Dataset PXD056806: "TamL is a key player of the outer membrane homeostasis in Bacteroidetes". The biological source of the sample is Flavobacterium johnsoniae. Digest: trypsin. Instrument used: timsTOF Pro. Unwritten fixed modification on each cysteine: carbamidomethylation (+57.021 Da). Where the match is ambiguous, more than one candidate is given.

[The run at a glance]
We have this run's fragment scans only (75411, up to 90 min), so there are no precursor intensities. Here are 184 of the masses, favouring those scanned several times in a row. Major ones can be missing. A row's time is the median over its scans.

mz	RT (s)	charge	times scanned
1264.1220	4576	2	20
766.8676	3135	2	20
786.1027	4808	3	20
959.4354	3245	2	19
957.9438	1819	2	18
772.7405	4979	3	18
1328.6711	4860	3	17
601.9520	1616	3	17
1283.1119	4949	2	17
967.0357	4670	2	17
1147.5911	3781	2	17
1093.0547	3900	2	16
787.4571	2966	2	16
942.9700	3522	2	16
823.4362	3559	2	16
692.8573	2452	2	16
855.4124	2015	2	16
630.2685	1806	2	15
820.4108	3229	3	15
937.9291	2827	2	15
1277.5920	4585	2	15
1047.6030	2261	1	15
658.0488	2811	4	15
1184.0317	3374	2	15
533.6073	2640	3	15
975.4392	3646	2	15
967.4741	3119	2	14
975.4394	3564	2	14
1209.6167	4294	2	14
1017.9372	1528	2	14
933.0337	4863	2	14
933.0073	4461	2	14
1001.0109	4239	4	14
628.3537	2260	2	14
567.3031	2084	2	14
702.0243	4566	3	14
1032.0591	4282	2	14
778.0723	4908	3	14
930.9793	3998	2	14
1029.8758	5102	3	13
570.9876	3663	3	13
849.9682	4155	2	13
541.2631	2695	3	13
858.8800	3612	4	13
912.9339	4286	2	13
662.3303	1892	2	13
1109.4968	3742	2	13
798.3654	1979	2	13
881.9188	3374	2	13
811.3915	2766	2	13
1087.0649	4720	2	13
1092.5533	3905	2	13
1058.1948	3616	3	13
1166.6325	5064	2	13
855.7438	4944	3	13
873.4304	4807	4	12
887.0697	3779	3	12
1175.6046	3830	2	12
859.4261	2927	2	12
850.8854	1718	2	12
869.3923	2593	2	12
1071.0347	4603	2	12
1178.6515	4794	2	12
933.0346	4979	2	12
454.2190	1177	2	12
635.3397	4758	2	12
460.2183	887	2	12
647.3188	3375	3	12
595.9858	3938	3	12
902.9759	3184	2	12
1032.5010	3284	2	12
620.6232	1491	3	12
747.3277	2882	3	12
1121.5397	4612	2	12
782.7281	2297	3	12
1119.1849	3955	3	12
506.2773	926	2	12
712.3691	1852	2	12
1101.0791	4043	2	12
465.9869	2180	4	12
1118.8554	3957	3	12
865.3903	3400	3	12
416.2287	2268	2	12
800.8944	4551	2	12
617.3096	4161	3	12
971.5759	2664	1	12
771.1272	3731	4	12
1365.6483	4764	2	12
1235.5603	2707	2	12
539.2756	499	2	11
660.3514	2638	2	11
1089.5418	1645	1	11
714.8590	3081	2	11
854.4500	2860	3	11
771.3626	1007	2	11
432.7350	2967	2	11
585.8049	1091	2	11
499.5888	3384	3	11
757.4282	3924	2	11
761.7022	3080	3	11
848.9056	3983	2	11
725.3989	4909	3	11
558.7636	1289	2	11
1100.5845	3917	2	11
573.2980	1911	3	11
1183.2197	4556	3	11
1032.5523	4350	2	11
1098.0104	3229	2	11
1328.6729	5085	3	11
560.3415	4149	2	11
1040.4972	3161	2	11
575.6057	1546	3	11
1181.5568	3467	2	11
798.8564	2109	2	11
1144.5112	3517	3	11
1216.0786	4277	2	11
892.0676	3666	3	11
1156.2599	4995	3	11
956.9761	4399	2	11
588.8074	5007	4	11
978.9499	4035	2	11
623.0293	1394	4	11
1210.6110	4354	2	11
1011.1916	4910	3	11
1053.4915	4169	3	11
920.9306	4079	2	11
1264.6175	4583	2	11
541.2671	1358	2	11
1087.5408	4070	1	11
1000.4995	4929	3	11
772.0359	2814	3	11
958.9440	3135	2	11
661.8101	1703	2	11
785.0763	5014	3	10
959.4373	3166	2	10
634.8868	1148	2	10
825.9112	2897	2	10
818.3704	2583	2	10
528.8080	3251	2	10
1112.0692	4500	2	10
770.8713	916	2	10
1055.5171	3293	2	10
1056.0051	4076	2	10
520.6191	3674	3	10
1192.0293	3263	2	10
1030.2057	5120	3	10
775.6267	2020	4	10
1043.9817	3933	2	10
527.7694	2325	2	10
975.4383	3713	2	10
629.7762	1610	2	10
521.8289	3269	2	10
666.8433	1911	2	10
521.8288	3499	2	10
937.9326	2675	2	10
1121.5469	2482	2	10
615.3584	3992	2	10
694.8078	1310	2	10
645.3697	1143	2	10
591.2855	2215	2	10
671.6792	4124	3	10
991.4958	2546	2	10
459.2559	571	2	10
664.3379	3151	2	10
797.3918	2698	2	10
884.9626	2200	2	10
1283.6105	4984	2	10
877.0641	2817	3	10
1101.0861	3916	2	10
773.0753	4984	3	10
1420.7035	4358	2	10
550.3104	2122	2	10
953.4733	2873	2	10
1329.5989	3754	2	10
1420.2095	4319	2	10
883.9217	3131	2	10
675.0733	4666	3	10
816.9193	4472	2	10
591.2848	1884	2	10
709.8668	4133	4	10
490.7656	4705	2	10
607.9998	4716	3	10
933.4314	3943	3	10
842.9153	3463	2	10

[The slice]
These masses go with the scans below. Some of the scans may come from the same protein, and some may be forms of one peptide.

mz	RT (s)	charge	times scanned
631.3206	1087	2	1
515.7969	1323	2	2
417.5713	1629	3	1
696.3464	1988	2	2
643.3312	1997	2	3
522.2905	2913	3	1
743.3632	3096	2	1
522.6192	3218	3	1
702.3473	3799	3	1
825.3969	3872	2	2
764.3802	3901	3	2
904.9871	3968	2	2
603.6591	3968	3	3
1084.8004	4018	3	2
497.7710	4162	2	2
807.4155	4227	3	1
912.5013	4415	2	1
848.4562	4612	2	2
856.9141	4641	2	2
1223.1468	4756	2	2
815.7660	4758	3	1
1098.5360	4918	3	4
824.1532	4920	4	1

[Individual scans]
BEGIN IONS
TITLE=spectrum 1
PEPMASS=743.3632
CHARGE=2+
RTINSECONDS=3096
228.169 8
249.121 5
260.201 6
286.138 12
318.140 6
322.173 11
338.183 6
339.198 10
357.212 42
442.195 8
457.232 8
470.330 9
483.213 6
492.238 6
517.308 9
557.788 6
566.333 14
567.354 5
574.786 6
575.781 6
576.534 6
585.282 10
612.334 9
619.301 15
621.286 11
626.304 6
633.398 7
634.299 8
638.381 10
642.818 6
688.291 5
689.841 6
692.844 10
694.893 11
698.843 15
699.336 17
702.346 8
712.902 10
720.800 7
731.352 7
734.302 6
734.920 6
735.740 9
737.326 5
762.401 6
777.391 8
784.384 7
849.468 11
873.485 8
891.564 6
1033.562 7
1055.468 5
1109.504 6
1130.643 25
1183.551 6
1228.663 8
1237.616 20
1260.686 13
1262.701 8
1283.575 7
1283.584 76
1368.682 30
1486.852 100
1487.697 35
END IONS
Hits:
  TFKDERYDLDLA [99%]
Fragment matches: 249.121: b2 | 492.238: b4 | 575.781: b9-18^2+ | 619.301: y10^2+ | 621.286: b5 | 689.841: b11-18^2+ | 692.844: y11^2+ | 698.843: b11^2+ | 777.391: b6 | 1055.468: b8 | 1109.504: y9 | 1237.616: y10 | 1283.584: b10
Probably mixed in: VKEPIASEYPLIK [z=2] - 228.169: b2 | 357.212: b3 | 470.330: y4 | 633.398: y5 | 638.381: b6 | 849.468: y7 | 1130.643: y10

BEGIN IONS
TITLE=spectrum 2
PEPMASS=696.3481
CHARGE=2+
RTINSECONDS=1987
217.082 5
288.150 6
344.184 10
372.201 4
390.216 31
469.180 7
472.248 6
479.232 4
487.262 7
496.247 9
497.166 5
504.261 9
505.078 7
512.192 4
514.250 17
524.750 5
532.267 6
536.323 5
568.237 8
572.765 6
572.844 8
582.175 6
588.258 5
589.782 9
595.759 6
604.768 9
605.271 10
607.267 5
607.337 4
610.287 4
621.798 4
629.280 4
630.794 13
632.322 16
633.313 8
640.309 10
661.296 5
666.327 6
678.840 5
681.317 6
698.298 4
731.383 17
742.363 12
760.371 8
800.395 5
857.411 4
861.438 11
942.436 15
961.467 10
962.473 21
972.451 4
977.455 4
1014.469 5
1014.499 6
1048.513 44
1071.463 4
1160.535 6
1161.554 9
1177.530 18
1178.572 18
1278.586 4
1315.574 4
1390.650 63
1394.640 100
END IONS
Hits:
  LTESTEVNQWGK [99%]
Fragment matches: 344.184: b3 | 372.201: y3-18 | 390.216: y3 | 514.250: b5-18 | 524.750: y9^2+ | 532.267: b5 | 630.794: y11-18^2+ | 632.322: y5 | 661.296: b6 | 731.383: y6 | 742.363: b7-18 | 760.371: b7 | 961.467: y8 | 1048.513: y9 | 1160.535: y10-17 | 1177.530: y10 | 1278.586: y11

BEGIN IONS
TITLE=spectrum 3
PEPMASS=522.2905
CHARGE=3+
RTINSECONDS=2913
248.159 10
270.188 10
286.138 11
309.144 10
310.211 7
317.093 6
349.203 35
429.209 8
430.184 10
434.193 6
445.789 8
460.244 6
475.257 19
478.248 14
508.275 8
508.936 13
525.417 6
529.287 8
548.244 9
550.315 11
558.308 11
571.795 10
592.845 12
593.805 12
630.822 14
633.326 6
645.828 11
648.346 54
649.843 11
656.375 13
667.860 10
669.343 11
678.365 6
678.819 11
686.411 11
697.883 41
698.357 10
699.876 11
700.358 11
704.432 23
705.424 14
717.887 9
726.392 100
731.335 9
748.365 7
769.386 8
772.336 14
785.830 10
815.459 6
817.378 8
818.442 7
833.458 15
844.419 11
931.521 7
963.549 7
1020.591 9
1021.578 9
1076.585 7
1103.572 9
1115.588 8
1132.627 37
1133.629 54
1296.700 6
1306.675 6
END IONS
Hits:
  IGVYNGKELLETTK [99%]
Fragment matches: 248.159: y2 | 349.203: y3 | 429.209: internal-NGKE | 460.244: y4-18 | 478.248: y4 | 529.287: b5-18 | 558.308: y10-17^2+ | 648.346: y11^2+ | 686.411: y6-18 | 697.883: y12^2+ | 704.432: y6 | 717.887: y13-17^2+ | 726.392: y13^2+ | 815.459: y7-18 | 833.458: y7 | 844.419: b8-17 | 1115.588: y10-17 | 1132.627: y10

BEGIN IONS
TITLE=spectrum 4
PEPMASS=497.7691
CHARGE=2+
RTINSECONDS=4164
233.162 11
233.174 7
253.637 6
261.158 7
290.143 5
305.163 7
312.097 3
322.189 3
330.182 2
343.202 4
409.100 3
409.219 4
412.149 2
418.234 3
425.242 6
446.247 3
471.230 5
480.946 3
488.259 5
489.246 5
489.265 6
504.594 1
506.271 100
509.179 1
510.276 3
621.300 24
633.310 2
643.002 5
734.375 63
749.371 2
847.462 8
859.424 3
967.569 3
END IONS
Hits:
  FLLDPSFR [99%]
Fragment matches: 233.162: a2 | 253.637: y4^2+ | 261.158: b2 | 305.163: y2-17 | 322.189: y2 | 409.219: y3 | 488.259: y4-18 | 489.246: y4-17 | 489.265: b4 | 506.271: y4 | 621.300: y5 | 734.375: y6 | 847.462: y7

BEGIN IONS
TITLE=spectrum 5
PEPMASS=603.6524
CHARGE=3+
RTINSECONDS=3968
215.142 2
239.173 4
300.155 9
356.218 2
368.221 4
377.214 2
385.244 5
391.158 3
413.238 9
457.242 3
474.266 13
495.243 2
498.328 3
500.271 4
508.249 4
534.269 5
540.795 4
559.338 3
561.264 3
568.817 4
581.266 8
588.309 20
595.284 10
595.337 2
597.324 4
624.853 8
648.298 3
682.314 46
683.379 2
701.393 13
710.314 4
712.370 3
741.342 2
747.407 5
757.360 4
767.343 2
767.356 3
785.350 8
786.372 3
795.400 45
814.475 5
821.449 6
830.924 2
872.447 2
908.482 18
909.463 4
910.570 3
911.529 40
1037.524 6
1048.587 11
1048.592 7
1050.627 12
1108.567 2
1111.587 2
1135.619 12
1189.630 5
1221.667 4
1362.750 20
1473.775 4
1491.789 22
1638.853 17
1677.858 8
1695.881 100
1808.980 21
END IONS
Hits:
  IGFENLSHPLLNPTTR [90%]
Fragment matches: 377.214: y3 | 391.158: internal-FEN | 457.242: y4-17 | 474.266: y4 | 561.264: b5 | 588.309: y5 | 624.853: y11^2+ | 683.379: y6-18 | 701.393: y6 | 814.475: y7 | 911.529: y8 | 1048.592: y9 | 1108.567: b10 | 1135.619: y10 | 1221.667: b11 | 1362.750: y12 | 1473.775: y13-18 | 1491.789: y13 | 1638.853: y14 | 1677.858: y15-18 | 1695.881: y15
Probably mixed in: GLEILSSGFER [z=2] - 300.155: b3 | 413.238: b4 | 508.249: y4 | 595.284: y5 | 682.314: y6 | 795.400: y7 | 908.482: y8 | 1037.524: y9

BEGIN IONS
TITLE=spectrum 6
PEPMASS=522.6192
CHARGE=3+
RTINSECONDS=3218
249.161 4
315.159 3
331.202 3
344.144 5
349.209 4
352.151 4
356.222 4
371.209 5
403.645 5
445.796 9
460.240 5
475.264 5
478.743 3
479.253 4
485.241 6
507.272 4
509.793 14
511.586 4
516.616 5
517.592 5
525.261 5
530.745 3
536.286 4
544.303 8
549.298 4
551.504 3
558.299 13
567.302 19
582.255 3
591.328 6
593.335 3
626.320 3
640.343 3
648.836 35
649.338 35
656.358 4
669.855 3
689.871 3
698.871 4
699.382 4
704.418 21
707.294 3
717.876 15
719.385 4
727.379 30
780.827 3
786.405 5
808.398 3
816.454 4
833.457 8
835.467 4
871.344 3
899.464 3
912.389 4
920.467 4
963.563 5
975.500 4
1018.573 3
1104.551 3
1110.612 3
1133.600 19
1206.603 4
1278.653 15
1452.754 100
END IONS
Against scan 3, this peptide measures about 0.99 Da heavier. Shared peaks include that scan's y3, y6 and y7. Moved by the same mass, divided by the ion's charge: scan 3's y10 to 1133.600, y11^2+ to 648.836.
Hits:
  IGVYN[Deamidated]GKELLETTK [99%]
Fragment matches: 331.202: y3-18 | 349.209: y3 | 460.240: y4-18 | 479.253: b9-18^2+ | 509.793: y9^2+ | 516.616: precursor-18^3+ | 536.286: b10-17^2+ | 558.299: y10-18^2+ | 567.302: y10^2+ | 591.328: y5 | 648.836: y11^2+ | 649.338: y11^2+ isotope | 704.418: y6 | 717.876: y13-18^2+ | 833.457: y7 | 975.500: b9 | 1018.573: y9 | 1133.600: y10 | 1278.653: y11-18 | 1452.754: y13

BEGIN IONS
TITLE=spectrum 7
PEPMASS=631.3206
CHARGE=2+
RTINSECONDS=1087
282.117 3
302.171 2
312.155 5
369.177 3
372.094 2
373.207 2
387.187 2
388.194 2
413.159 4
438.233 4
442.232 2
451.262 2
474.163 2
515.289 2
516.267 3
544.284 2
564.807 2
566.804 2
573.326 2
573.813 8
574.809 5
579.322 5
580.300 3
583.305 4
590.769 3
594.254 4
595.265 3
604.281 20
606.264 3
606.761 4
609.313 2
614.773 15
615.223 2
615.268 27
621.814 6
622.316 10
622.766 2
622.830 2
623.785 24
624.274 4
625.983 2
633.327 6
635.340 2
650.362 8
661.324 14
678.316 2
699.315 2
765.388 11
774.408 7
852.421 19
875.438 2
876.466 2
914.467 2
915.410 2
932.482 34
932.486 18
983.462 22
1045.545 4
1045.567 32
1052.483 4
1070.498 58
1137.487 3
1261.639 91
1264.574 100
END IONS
Hits:
  DTIGTIDEGGKR [99%]
Fragment matches: 302.171: a3 | 312.155: b3-18 | 369.177: b4-18 | 373.207: internal-TIGT | 387.187: b4 | 438.233: y8^2+ | 564.807: y11-18^2+ | 573.813: y11^2+ | 583.305: b6-18 | 622.316: precursor-18^2+ | 661.324: y6 | 774.408: y7 | 914.467: y9-18 | 932.482: y9 | 1045.567: y10 | 1070.498: b11-17 | 1261.639: precursor

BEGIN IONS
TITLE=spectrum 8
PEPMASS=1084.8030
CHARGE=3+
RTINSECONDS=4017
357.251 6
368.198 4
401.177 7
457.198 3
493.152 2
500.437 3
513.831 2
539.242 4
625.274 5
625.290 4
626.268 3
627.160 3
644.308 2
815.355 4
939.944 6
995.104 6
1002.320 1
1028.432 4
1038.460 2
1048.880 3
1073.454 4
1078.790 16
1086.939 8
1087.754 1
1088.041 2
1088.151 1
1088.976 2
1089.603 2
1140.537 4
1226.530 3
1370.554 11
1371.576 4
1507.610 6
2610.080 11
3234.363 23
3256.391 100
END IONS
Hits:
  NGTQLECTNCTACIDECDHIMESVGLPK [60%]
  another sequence or form [40%]
Fragment matches: 357.251: y3 | 401.177: b4 | 625.290: b6-18 | 626.268: b6-17 | 815.355: y14^2+ | 1078.790: precursor-18^3+ | 2610.080: y22

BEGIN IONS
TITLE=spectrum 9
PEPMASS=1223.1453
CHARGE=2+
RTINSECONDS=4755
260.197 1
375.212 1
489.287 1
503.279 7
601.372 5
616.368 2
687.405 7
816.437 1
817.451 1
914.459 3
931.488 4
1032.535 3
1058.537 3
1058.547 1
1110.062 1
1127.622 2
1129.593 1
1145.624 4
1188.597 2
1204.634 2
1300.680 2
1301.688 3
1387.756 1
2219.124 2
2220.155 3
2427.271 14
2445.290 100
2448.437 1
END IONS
Hits:
  LLNLFSNETILENQEAINELK [99%]
Fragment matches: 260.197: y2 | 503.279: y4 | 601.372: b5 | 616.368: y5 | 687.405: y6 | 816.437: y7 | 914.459: b8-17 | 931.488: b8 | 1032.535: b9 | 1058.547: y9 | 1110.062: y19^2+ | 1127.622: b10-18 | 1145.624: b10 | 1300.680: y11 | 1301.688: y11 isotope | 1387.756: b12 | 2219.124: y19 | 2445.290: precursor

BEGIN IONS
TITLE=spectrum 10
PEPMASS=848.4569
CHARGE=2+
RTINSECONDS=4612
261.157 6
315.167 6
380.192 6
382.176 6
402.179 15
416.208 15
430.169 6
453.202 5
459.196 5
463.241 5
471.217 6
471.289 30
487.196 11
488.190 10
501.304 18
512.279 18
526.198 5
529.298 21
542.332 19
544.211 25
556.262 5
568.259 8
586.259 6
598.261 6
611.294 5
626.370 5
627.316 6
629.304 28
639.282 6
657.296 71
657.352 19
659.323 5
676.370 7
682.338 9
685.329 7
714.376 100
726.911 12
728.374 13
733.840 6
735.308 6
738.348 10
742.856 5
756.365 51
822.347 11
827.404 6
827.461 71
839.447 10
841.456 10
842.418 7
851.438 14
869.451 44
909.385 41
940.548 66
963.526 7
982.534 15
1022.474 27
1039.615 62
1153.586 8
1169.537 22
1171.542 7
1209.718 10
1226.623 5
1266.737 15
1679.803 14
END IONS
Hits:
  AGDWGGLVILGDAPINK [99%]
Fragment matches: 261.157: y2 | 402.179: a4 | 430.169: b4 | 459.196: a5 | 471.289: y4 | 487.196: b5 | 526.198: b6-18 | 542.332: y5 | 544.211: b6 | 629.304: a7 | 639.282: b7-18 | 657.296: b7 | 657.352: y6 | 714.376: y7 | 726.911: y14^2+ | 728.374: a8 | 738.348: b8-18 | 756.365: b8 | 827.461: y8 | 839.447: precursor-18^2+ | 841.456: a9 | 851.438: b9-18 | 869.451: b9 | 940.548: y9 | 982.534: b10 | 1039.615: y10 | 1209.718: y12 | 1266.737: y13
Probably mixed in: TISNIFLSSNWMER [z=2] - 529.298: b5 | 909.385: y7 | 1022.474: y8 | 1169.537: y9

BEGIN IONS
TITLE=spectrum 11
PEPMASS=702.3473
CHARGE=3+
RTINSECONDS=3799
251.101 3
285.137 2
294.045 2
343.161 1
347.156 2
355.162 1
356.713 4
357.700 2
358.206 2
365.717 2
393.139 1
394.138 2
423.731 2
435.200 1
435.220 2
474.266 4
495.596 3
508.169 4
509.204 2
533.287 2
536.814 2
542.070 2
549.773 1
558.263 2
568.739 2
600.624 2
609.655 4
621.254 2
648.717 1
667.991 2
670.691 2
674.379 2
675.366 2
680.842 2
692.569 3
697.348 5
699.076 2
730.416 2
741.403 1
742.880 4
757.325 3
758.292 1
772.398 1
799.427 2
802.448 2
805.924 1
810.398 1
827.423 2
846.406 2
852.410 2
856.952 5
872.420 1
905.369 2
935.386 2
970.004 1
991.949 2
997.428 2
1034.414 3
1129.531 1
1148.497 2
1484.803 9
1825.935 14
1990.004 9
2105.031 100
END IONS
Hits:
  DYNDIHFELIDQKGEIR [99%]
Fragment matches: 251.101: a2 | 343.161: internal-NDI | 356.713: y6-18^2+ | 365.717: y6^2+ | 393.139: b3 | 474.266: y4 | 508.169: b4 | 509.204: b8-17^2+ | 609.655: y15^3+ | 621.254: b5 | 674.379: y11^2+ | 730.416: y6 | 799.427: y13^2+ | 827.423: y7-18 | 856.952: y14^2+ | 905.369: b7 | 1034.414: b8 | 1484.803: y12 | 1990.004: y16 | 2105.031: precursor

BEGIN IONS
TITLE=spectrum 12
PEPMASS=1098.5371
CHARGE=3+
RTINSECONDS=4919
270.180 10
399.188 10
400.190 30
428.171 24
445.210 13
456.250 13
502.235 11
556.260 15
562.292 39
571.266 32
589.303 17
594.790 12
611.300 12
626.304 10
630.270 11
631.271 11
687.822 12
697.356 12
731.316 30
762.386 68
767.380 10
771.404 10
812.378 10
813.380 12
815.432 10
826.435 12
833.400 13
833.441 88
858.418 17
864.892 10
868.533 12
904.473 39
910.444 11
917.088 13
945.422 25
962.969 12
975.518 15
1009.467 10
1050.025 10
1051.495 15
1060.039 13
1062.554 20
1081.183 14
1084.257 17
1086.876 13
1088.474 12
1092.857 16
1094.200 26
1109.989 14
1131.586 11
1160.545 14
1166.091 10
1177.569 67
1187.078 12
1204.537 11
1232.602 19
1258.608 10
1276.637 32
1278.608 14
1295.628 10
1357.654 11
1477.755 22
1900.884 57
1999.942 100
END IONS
Hits:
  ADAAATETVDSTAVAVDSAATVVDSAAATVDSAAAK [90%]
Fragment matches: 270.180: internal-VAV | 400.190: b5 | 562.292: y6 | 630.270: b7 | 731.316: b8 | 762.386: y8 | 812.378: b9-18 | 815.432: y9-18 | 833.441: y9 | 904.473: y10 | 945.422: b10 | 975.518: y11 | 1062.554: y12 | 1092.857: precursor-17^3+ | 1131.586: y25^2+ | 1160.545: y13-17 | 1166.091: y26-18^2+ | 1177.569: y13 | 1204.537: b13 | 1232.602: y27^2+ | 1258.608: y14-18 | 1276.637: y14 | 1900.884: b21-18 | 1999.942: b22-18

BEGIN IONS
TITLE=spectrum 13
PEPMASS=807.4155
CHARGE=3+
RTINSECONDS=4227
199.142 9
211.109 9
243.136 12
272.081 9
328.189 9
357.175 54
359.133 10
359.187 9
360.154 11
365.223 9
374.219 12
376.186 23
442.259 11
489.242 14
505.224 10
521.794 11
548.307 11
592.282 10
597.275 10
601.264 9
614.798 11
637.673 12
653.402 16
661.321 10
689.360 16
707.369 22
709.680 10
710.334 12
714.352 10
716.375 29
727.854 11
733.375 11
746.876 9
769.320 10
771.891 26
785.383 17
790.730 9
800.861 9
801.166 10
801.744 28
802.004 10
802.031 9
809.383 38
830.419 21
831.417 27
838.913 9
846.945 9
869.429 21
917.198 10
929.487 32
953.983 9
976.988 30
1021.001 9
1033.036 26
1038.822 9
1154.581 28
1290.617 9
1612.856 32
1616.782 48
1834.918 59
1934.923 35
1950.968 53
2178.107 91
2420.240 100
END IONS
Hits:
  IENLNFFEKENLVNSMHTIK [90%]
Fragment matches: 243.136: b2 | 357.175: b3 | 489.242: internal-NLNF | 521.794: y9^2+ | 707.369: y12^2+ | 714.352: b6-17 | 716.375: y6 | 771.891: y13^2+ | 801.744: precursor-17^3+ | 830.419: y7 | 929.487: y8 | 1950.968: y16 | 2178.107: y18 | 2420.240: precursor

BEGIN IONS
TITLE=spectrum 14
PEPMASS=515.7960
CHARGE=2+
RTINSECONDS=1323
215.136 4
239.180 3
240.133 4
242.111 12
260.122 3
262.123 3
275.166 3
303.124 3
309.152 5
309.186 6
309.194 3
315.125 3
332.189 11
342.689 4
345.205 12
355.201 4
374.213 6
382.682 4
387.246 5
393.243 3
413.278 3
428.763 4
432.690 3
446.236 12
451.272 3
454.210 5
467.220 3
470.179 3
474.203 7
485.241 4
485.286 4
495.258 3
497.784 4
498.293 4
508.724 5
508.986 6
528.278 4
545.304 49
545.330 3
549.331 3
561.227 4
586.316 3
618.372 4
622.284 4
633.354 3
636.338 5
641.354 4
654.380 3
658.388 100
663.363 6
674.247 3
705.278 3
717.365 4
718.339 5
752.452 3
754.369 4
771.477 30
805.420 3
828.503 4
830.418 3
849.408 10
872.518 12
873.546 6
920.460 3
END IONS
Hits:
  GTTIIVNGGAK [99%]
Fragment matches: 242.111: b3-18 | 260.122: b3 | 275.166: y3 | 332.189: y4 | 355.201: b4-18 | 446.236: y5 | 528.278: y6-17 | 545.304: y6 | 641.354: y7-17 | 658.388: y7 | 771.477: y8 | 872.518: y9

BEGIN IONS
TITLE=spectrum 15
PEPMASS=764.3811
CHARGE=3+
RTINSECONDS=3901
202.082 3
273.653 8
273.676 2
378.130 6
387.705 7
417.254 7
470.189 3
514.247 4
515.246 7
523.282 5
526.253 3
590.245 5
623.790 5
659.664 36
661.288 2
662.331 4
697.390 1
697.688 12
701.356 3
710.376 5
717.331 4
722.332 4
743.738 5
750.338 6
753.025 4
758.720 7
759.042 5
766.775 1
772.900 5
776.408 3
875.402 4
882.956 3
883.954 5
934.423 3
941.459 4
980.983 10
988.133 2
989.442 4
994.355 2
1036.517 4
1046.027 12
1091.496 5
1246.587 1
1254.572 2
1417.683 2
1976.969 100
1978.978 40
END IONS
Hits:
  SNLPDEAFRDTIGTIDEGGKR [90%]
Fragment matches: 202.082: b2 | 273.653: y5^2+ | 387.705: y7^2+ | 417.254: y4 | 523.282: y10^2+ | 623.790: b11^2+ | 659.664: y18^3+ | 758.720: precursor-17^3+ | 882.956: y16^2+ | 1036.517: y19-18^2+ | 1246.587: b11 | 1976.969: y18

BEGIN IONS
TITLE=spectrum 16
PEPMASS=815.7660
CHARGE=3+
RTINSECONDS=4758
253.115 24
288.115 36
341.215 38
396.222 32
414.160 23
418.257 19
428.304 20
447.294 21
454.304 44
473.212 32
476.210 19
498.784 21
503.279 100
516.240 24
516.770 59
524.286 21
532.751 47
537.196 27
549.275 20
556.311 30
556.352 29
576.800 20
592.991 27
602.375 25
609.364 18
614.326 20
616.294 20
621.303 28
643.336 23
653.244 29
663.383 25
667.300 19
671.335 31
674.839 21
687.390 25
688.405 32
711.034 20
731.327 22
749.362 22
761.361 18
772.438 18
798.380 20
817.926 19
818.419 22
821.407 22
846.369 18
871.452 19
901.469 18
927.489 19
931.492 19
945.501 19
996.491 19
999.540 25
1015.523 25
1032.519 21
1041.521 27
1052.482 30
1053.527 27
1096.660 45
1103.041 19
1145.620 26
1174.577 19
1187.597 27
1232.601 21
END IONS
Same neutral mass as scan 9, at another charge and at about the same time. Recurring here: scan 9's b8, b9, b10, y4 and y6.
Hits:
  LLNLFSNETILENQEAINELK [90%]
Fragment matches: 341.215: b3 | 454.304: b4 | 503.279: y4 | 687.390: y6 | 688.405: b6 | 927.489: y8-17 | 931.492: b8 | 996.491: y17^2+ | 1015.523: b9-17 | 1032.519: b9 | 1041.521: y9-17 | 1145.620: b10 | 1187.597: y10

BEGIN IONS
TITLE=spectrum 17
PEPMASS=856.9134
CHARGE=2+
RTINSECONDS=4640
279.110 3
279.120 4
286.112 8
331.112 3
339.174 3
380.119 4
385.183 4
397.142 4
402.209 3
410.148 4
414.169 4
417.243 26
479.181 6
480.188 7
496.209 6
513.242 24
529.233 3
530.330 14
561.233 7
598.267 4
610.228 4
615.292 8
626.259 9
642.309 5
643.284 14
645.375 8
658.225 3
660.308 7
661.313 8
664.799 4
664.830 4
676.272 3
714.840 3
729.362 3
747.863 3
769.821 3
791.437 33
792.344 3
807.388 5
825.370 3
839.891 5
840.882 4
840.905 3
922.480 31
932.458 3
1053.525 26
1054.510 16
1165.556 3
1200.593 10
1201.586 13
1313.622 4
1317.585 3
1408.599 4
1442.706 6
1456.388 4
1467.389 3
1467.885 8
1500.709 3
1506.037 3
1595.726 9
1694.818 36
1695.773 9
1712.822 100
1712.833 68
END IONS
Hits:
  VNGNQFMMFNIIER [99%]
Fragment matches: 385.183: b4 | 417.243: y3 | 496.209: b5-17 | 513.242: b5 | 530.330: y4 | 642.309: b6-18 | 643.284: b6-17 | 660.308: b6 | 664.830: y10^2+ | 791.437: y6 | 807.388: y13^2+ | 922.480: y7 | 1053.525: y8 | 1200.593: y9 | 1442.706: y11 | 1595.726: y13-18 | 1712.822: precursor

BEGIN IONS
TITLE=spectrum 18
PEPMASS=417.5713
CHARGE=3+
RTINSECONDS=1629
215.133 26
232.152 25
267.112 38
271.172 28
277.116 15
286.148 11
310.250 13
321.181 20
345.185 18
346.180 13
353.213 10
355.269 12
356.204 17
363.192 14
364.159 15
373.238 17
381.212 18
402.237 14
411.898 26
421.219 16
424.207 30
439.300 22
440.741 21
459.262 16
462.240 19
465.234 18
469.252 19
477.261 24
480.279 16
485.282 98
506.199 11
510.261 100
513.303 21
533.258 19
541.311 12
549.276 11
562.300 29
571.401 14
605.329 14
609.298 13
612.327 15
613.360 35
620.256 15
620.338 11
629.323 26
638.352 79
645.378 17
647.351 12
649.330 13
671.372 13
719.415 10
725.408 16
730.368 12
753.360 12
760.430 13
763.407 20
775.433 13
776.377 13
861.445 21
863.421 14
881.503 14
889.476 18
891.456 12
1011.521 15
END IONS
Hits:
  KIELEKFESK [90%]
Fragment matches: 345.185: y3-18 | 353.213: b3-18 | 363.192: y3 | 411.898: precursor-17^3+ | 440.741: y7^2+ | 510.261: y4 | 613.360: b5 | 620.338: y5-18 | 638.352: y5

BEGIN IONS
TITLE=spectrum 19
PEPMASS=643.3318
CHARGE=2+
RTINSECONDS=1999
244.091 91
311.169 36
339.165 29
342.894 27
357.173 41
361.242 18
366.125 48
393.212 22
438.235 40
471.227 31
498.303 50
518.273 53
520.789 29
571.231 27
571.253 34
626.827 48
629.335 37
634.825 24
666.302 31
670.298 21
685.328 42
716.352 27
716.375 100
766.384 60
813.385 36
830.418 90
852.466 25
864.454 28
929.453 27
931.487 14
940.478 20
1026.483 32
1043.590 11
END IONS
Hits:
  ENLVNSMHTIK [99%]
Fragment matches: 244.091: b2 | 339.165: b3-18 | 357.173: b3 | 361.242: y3 | 438.235: b4-18 | 498.303: y4 | 629.335: y5 | 634.825: precursor-17^2+ | 716.375: y6 | 813.385: y7-17 | 830.418: y7 | 1026.483: b9

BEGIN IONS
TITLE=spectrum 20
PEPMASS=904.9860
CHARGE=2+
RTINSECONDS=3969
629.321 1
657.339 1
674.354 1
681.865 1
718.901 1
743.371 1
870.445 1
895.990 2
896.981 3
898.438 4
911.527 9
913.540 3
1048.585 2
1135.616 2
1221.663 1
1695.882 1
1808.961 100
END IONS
Same neutral mass as scan 5, in a different charge state and at about the same time. Shared peaks include that scan's b11, y8, y9, y10 and y15.
Hits:
  IGFENLSHPLLNPTTR [90%]
Fragment matches: 674.354: b6 | 681.865: y12^2+ | 743.371: b7-18 | 870.445: a8 | 895.990: precursor-18^2+ | 898.438: b8 | 911.527: y8 | 1048.585: y9 | 1135.616: y10 | 1221.663: b11 | 1695.882: y15 | 1808.961: precursor

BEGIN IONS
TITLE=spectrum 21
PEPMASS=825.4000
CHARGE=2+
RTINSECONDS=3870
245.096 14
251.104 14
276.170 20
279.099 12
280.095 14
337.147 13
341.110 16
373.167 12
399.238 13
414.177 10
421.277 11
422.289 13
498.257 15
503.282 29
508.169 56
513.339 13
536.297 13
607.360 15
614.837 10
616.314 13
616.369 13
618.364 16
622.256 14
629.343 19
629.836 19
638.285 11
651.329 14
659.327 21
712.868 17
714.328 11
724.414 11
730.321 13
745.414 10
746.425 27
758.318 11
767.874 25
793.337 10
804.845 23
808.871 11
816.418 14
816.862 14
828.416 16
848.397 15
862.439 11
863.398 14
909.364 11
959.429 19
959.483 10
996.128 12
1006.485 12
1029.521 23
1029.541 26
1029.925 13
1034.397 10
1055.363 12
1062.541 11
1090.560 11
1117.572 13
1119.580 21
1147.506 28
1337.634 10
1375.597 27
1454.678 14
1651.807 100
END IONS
Hits:
  DYNDIHFELIDQK [90%]
Fragment matches: 251.104: a2 | 279.099: b2 | 373.167: y3-17 | 414.177: internal-HFE | 503.282: y4 | 508.169: b4 | 616.369: y5 | 730.321: a6 | 745.414: y6 | 758.318: b6 | 767.874: y12^2+ | 1029.541: y8 | 1147.506: b9 | 1375.597: b11

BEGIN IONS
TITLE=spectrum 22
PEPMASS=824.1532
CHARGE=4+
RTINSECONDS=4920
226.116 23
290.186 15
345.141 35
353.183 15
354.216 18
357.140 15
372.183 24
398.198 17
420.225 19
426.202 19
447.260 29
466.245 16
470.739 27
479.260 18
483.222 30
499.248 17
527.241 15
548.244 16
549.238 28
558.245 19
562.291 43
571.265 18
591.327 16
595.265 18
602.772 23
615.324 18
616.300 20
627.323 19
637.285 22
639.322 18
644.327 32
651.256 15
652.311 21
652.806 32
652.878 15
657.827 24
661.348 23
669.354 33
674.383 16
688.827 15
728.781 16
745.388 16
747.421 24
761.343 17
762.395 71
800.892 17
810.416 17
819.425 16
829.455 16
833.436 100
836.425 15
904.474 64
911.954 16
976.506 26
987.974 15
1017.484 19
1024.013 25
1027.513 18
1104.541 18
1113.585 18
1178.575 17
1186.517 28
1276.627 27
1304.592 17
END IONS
The same neutral mass as scan 12, in a different charge state and at about the same time. Recurring here: that scan's y6, y8, y9, y10 and y14.
Hits:
  ADAAATETVDSTAVAVDSAATVVDSAAATVDSAAAK [60%]
  another sequence or form [40%]
Fragment matches: 345.141: internal-DSAA | 447.260: y5 | 479.260: y11-18^2+ | 483.222: b6-18 | 562.291: y6 | 644.327: y7-17 | 661.348: y7 | 762.395: y8 | 833.436: y9 | 904.474: y10 | 1186.517: b13-18 | 1276.627: y14

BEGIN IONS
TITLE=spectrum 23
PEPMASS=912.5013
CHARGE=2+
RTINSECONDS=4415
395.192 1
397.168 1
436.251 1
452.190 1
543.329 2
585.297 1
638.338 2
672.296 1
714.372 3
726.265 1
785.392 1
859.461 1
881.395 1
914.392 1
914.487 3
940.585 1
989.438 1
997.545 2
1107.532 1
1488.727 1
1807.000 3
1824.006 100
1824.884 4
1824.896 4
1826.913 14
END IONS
Against scan 10, this peptide measures about 128.09 Da heavier. Recurring here: that scan's y7. Shifted by that mass: that scan's b7 to 785.392 (b8 here), b9 to 997.545 (b10 here).
Hits:
  KAGDWGGLVILGDAPINK [60%]
  another sequence or form [40%]
Fragment matches: 714.372: y7 | 785.392: b8 | 997.545: b10 | 1824.006: precursor

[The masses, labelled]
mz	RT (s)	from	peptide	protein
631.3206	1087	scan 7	DTIGTIDEGGKR	4Fe-4S ferredoxin, iron-sulfur binding domain protein (A5FGW2)
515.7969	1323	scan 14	GTTIIVNGGAK	Hypothetical lipoprotein (A5FND4)
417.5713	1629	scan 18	KIELEKFESK	DNA mismatch repair protein MutS domain protein (A5FGE2)
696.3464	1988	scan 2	LTESTEVNQWGK	GCN5-related N-acetyltransferase (A5FIB9)
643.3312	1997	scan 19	ENLVNSMHTIK	GCN5-related N-acetyltransferase (A5FIB9)
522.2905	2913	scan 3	IGVYNGKELLETTK	4Fe-4S ferredoxin, iron-sulfur binding domain protein (A5FGW2)
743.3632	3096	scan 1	TFKDERYDLDLA	GCN5-related N-acetyltransferase (A5FIB9)
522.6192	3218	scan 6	IGVYN[Deamidated]GKELLETTK	4Fe-4S ferredoxin, iron-sulfur binding domain protein (A5FGW2)
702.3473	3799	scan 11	DYNDIHFELIDQKGEIR	4Fe-4S ferredoxin, iron-sulfur binding domain protein (A5FGW2)
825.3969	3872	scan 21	DYNDIHFELIDQK	4Fe-4S ferredoxin, iron-sulfur binding domain protein (A5FGW2)
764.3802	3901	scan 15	SNLPDEAFRDTIGTIDEGGKR	4Fe-4S ferredoxin, iron-sulfur binding domain protein (A5FGW2)
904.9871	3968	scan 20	IGFENLSHPLLNPTTR	DNA mismatch repair protein MutS domain protein (A5FGE2)
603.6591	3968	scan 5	IGFENLSHPLLNPTTR	DNA mismatch repair protein MutS domain protein (A5FGE2)
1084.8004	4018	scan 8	NGTQLECTNCTACIDECDHIMESVGLPK (uncertain)	4Fe-4S ferredoxin, iron-sulfur binding domain protein (A5FGW2), if the peptide is right
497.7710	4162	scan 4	FLLDPSFR	GCN5-related N-acetyltransferase (A5FIB9)
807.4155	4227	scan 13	IENLNFFEKENLVNSMHTIK	GCN5-related N-acetyltransferase (A5FIB9)
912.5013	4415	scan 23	KAGDWGGLVILGDAPINK (uncertain)	T9SS C-terminal target domain-containing protein (A5FF07), if the peptide is right
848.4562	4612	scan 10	AGDWGGLVILGDAPINK	T9SS C-terminal target domain-containing protein (A5FF07)
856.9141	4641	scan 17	VNGNQFMMFNIIER	4Fe-4S ferredoxin, iron-sulfur binding domain protein (A5FGW2)
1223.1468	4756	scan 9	LLNLFSNETILENQEAINELK	DNA mismatch repair protein MutS domain protein (A5FGE2)
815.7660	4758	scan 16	LLNLFSNETILENQEAINELK	DNA mismatch repair protein MutS domain protein (A5FGE2)
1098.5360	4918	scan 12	ADAAATETVDSTAVAVDSAATVVDSAAATVDSAAAK	Lipoprotein (A0A1J7BT76)
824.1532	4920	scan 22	ADAAATETVDSTAVAVDSAATVVDSAAATVDSAAAK (uncertain)	Lipoprotein (A0A1J7BT76), if the peptide is right

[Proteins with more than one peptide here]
- Scans 1, 2, 4, 13 and 19: 5 peptides of GCN5-related N-acetyltransferase (Fjoh_2015, A5FIB9). These scans cover residues 116-135, 230-237 and 283-306 of its 306 residues.
- Scans 3, 6, 7, 11, 15, 17 and 21: 6 peptides of 4Fe-4S ferredoxin, iron-sulfur binding domain protein (Fjoh_2539, A5FGW2). These scans cover residues 2-22, 57-70, 396-412 and 449-462 of its 472 residues. Scan 8 may belong here too.
- Scans 5, 9, 16, 18 and 20: 3 peptides of DNA mismatch repair protein MutS domain protein (Fjoh_2709, A5FGE2). These scans cover residues 145-165, 277-286 and 390-405 of its 590 residues.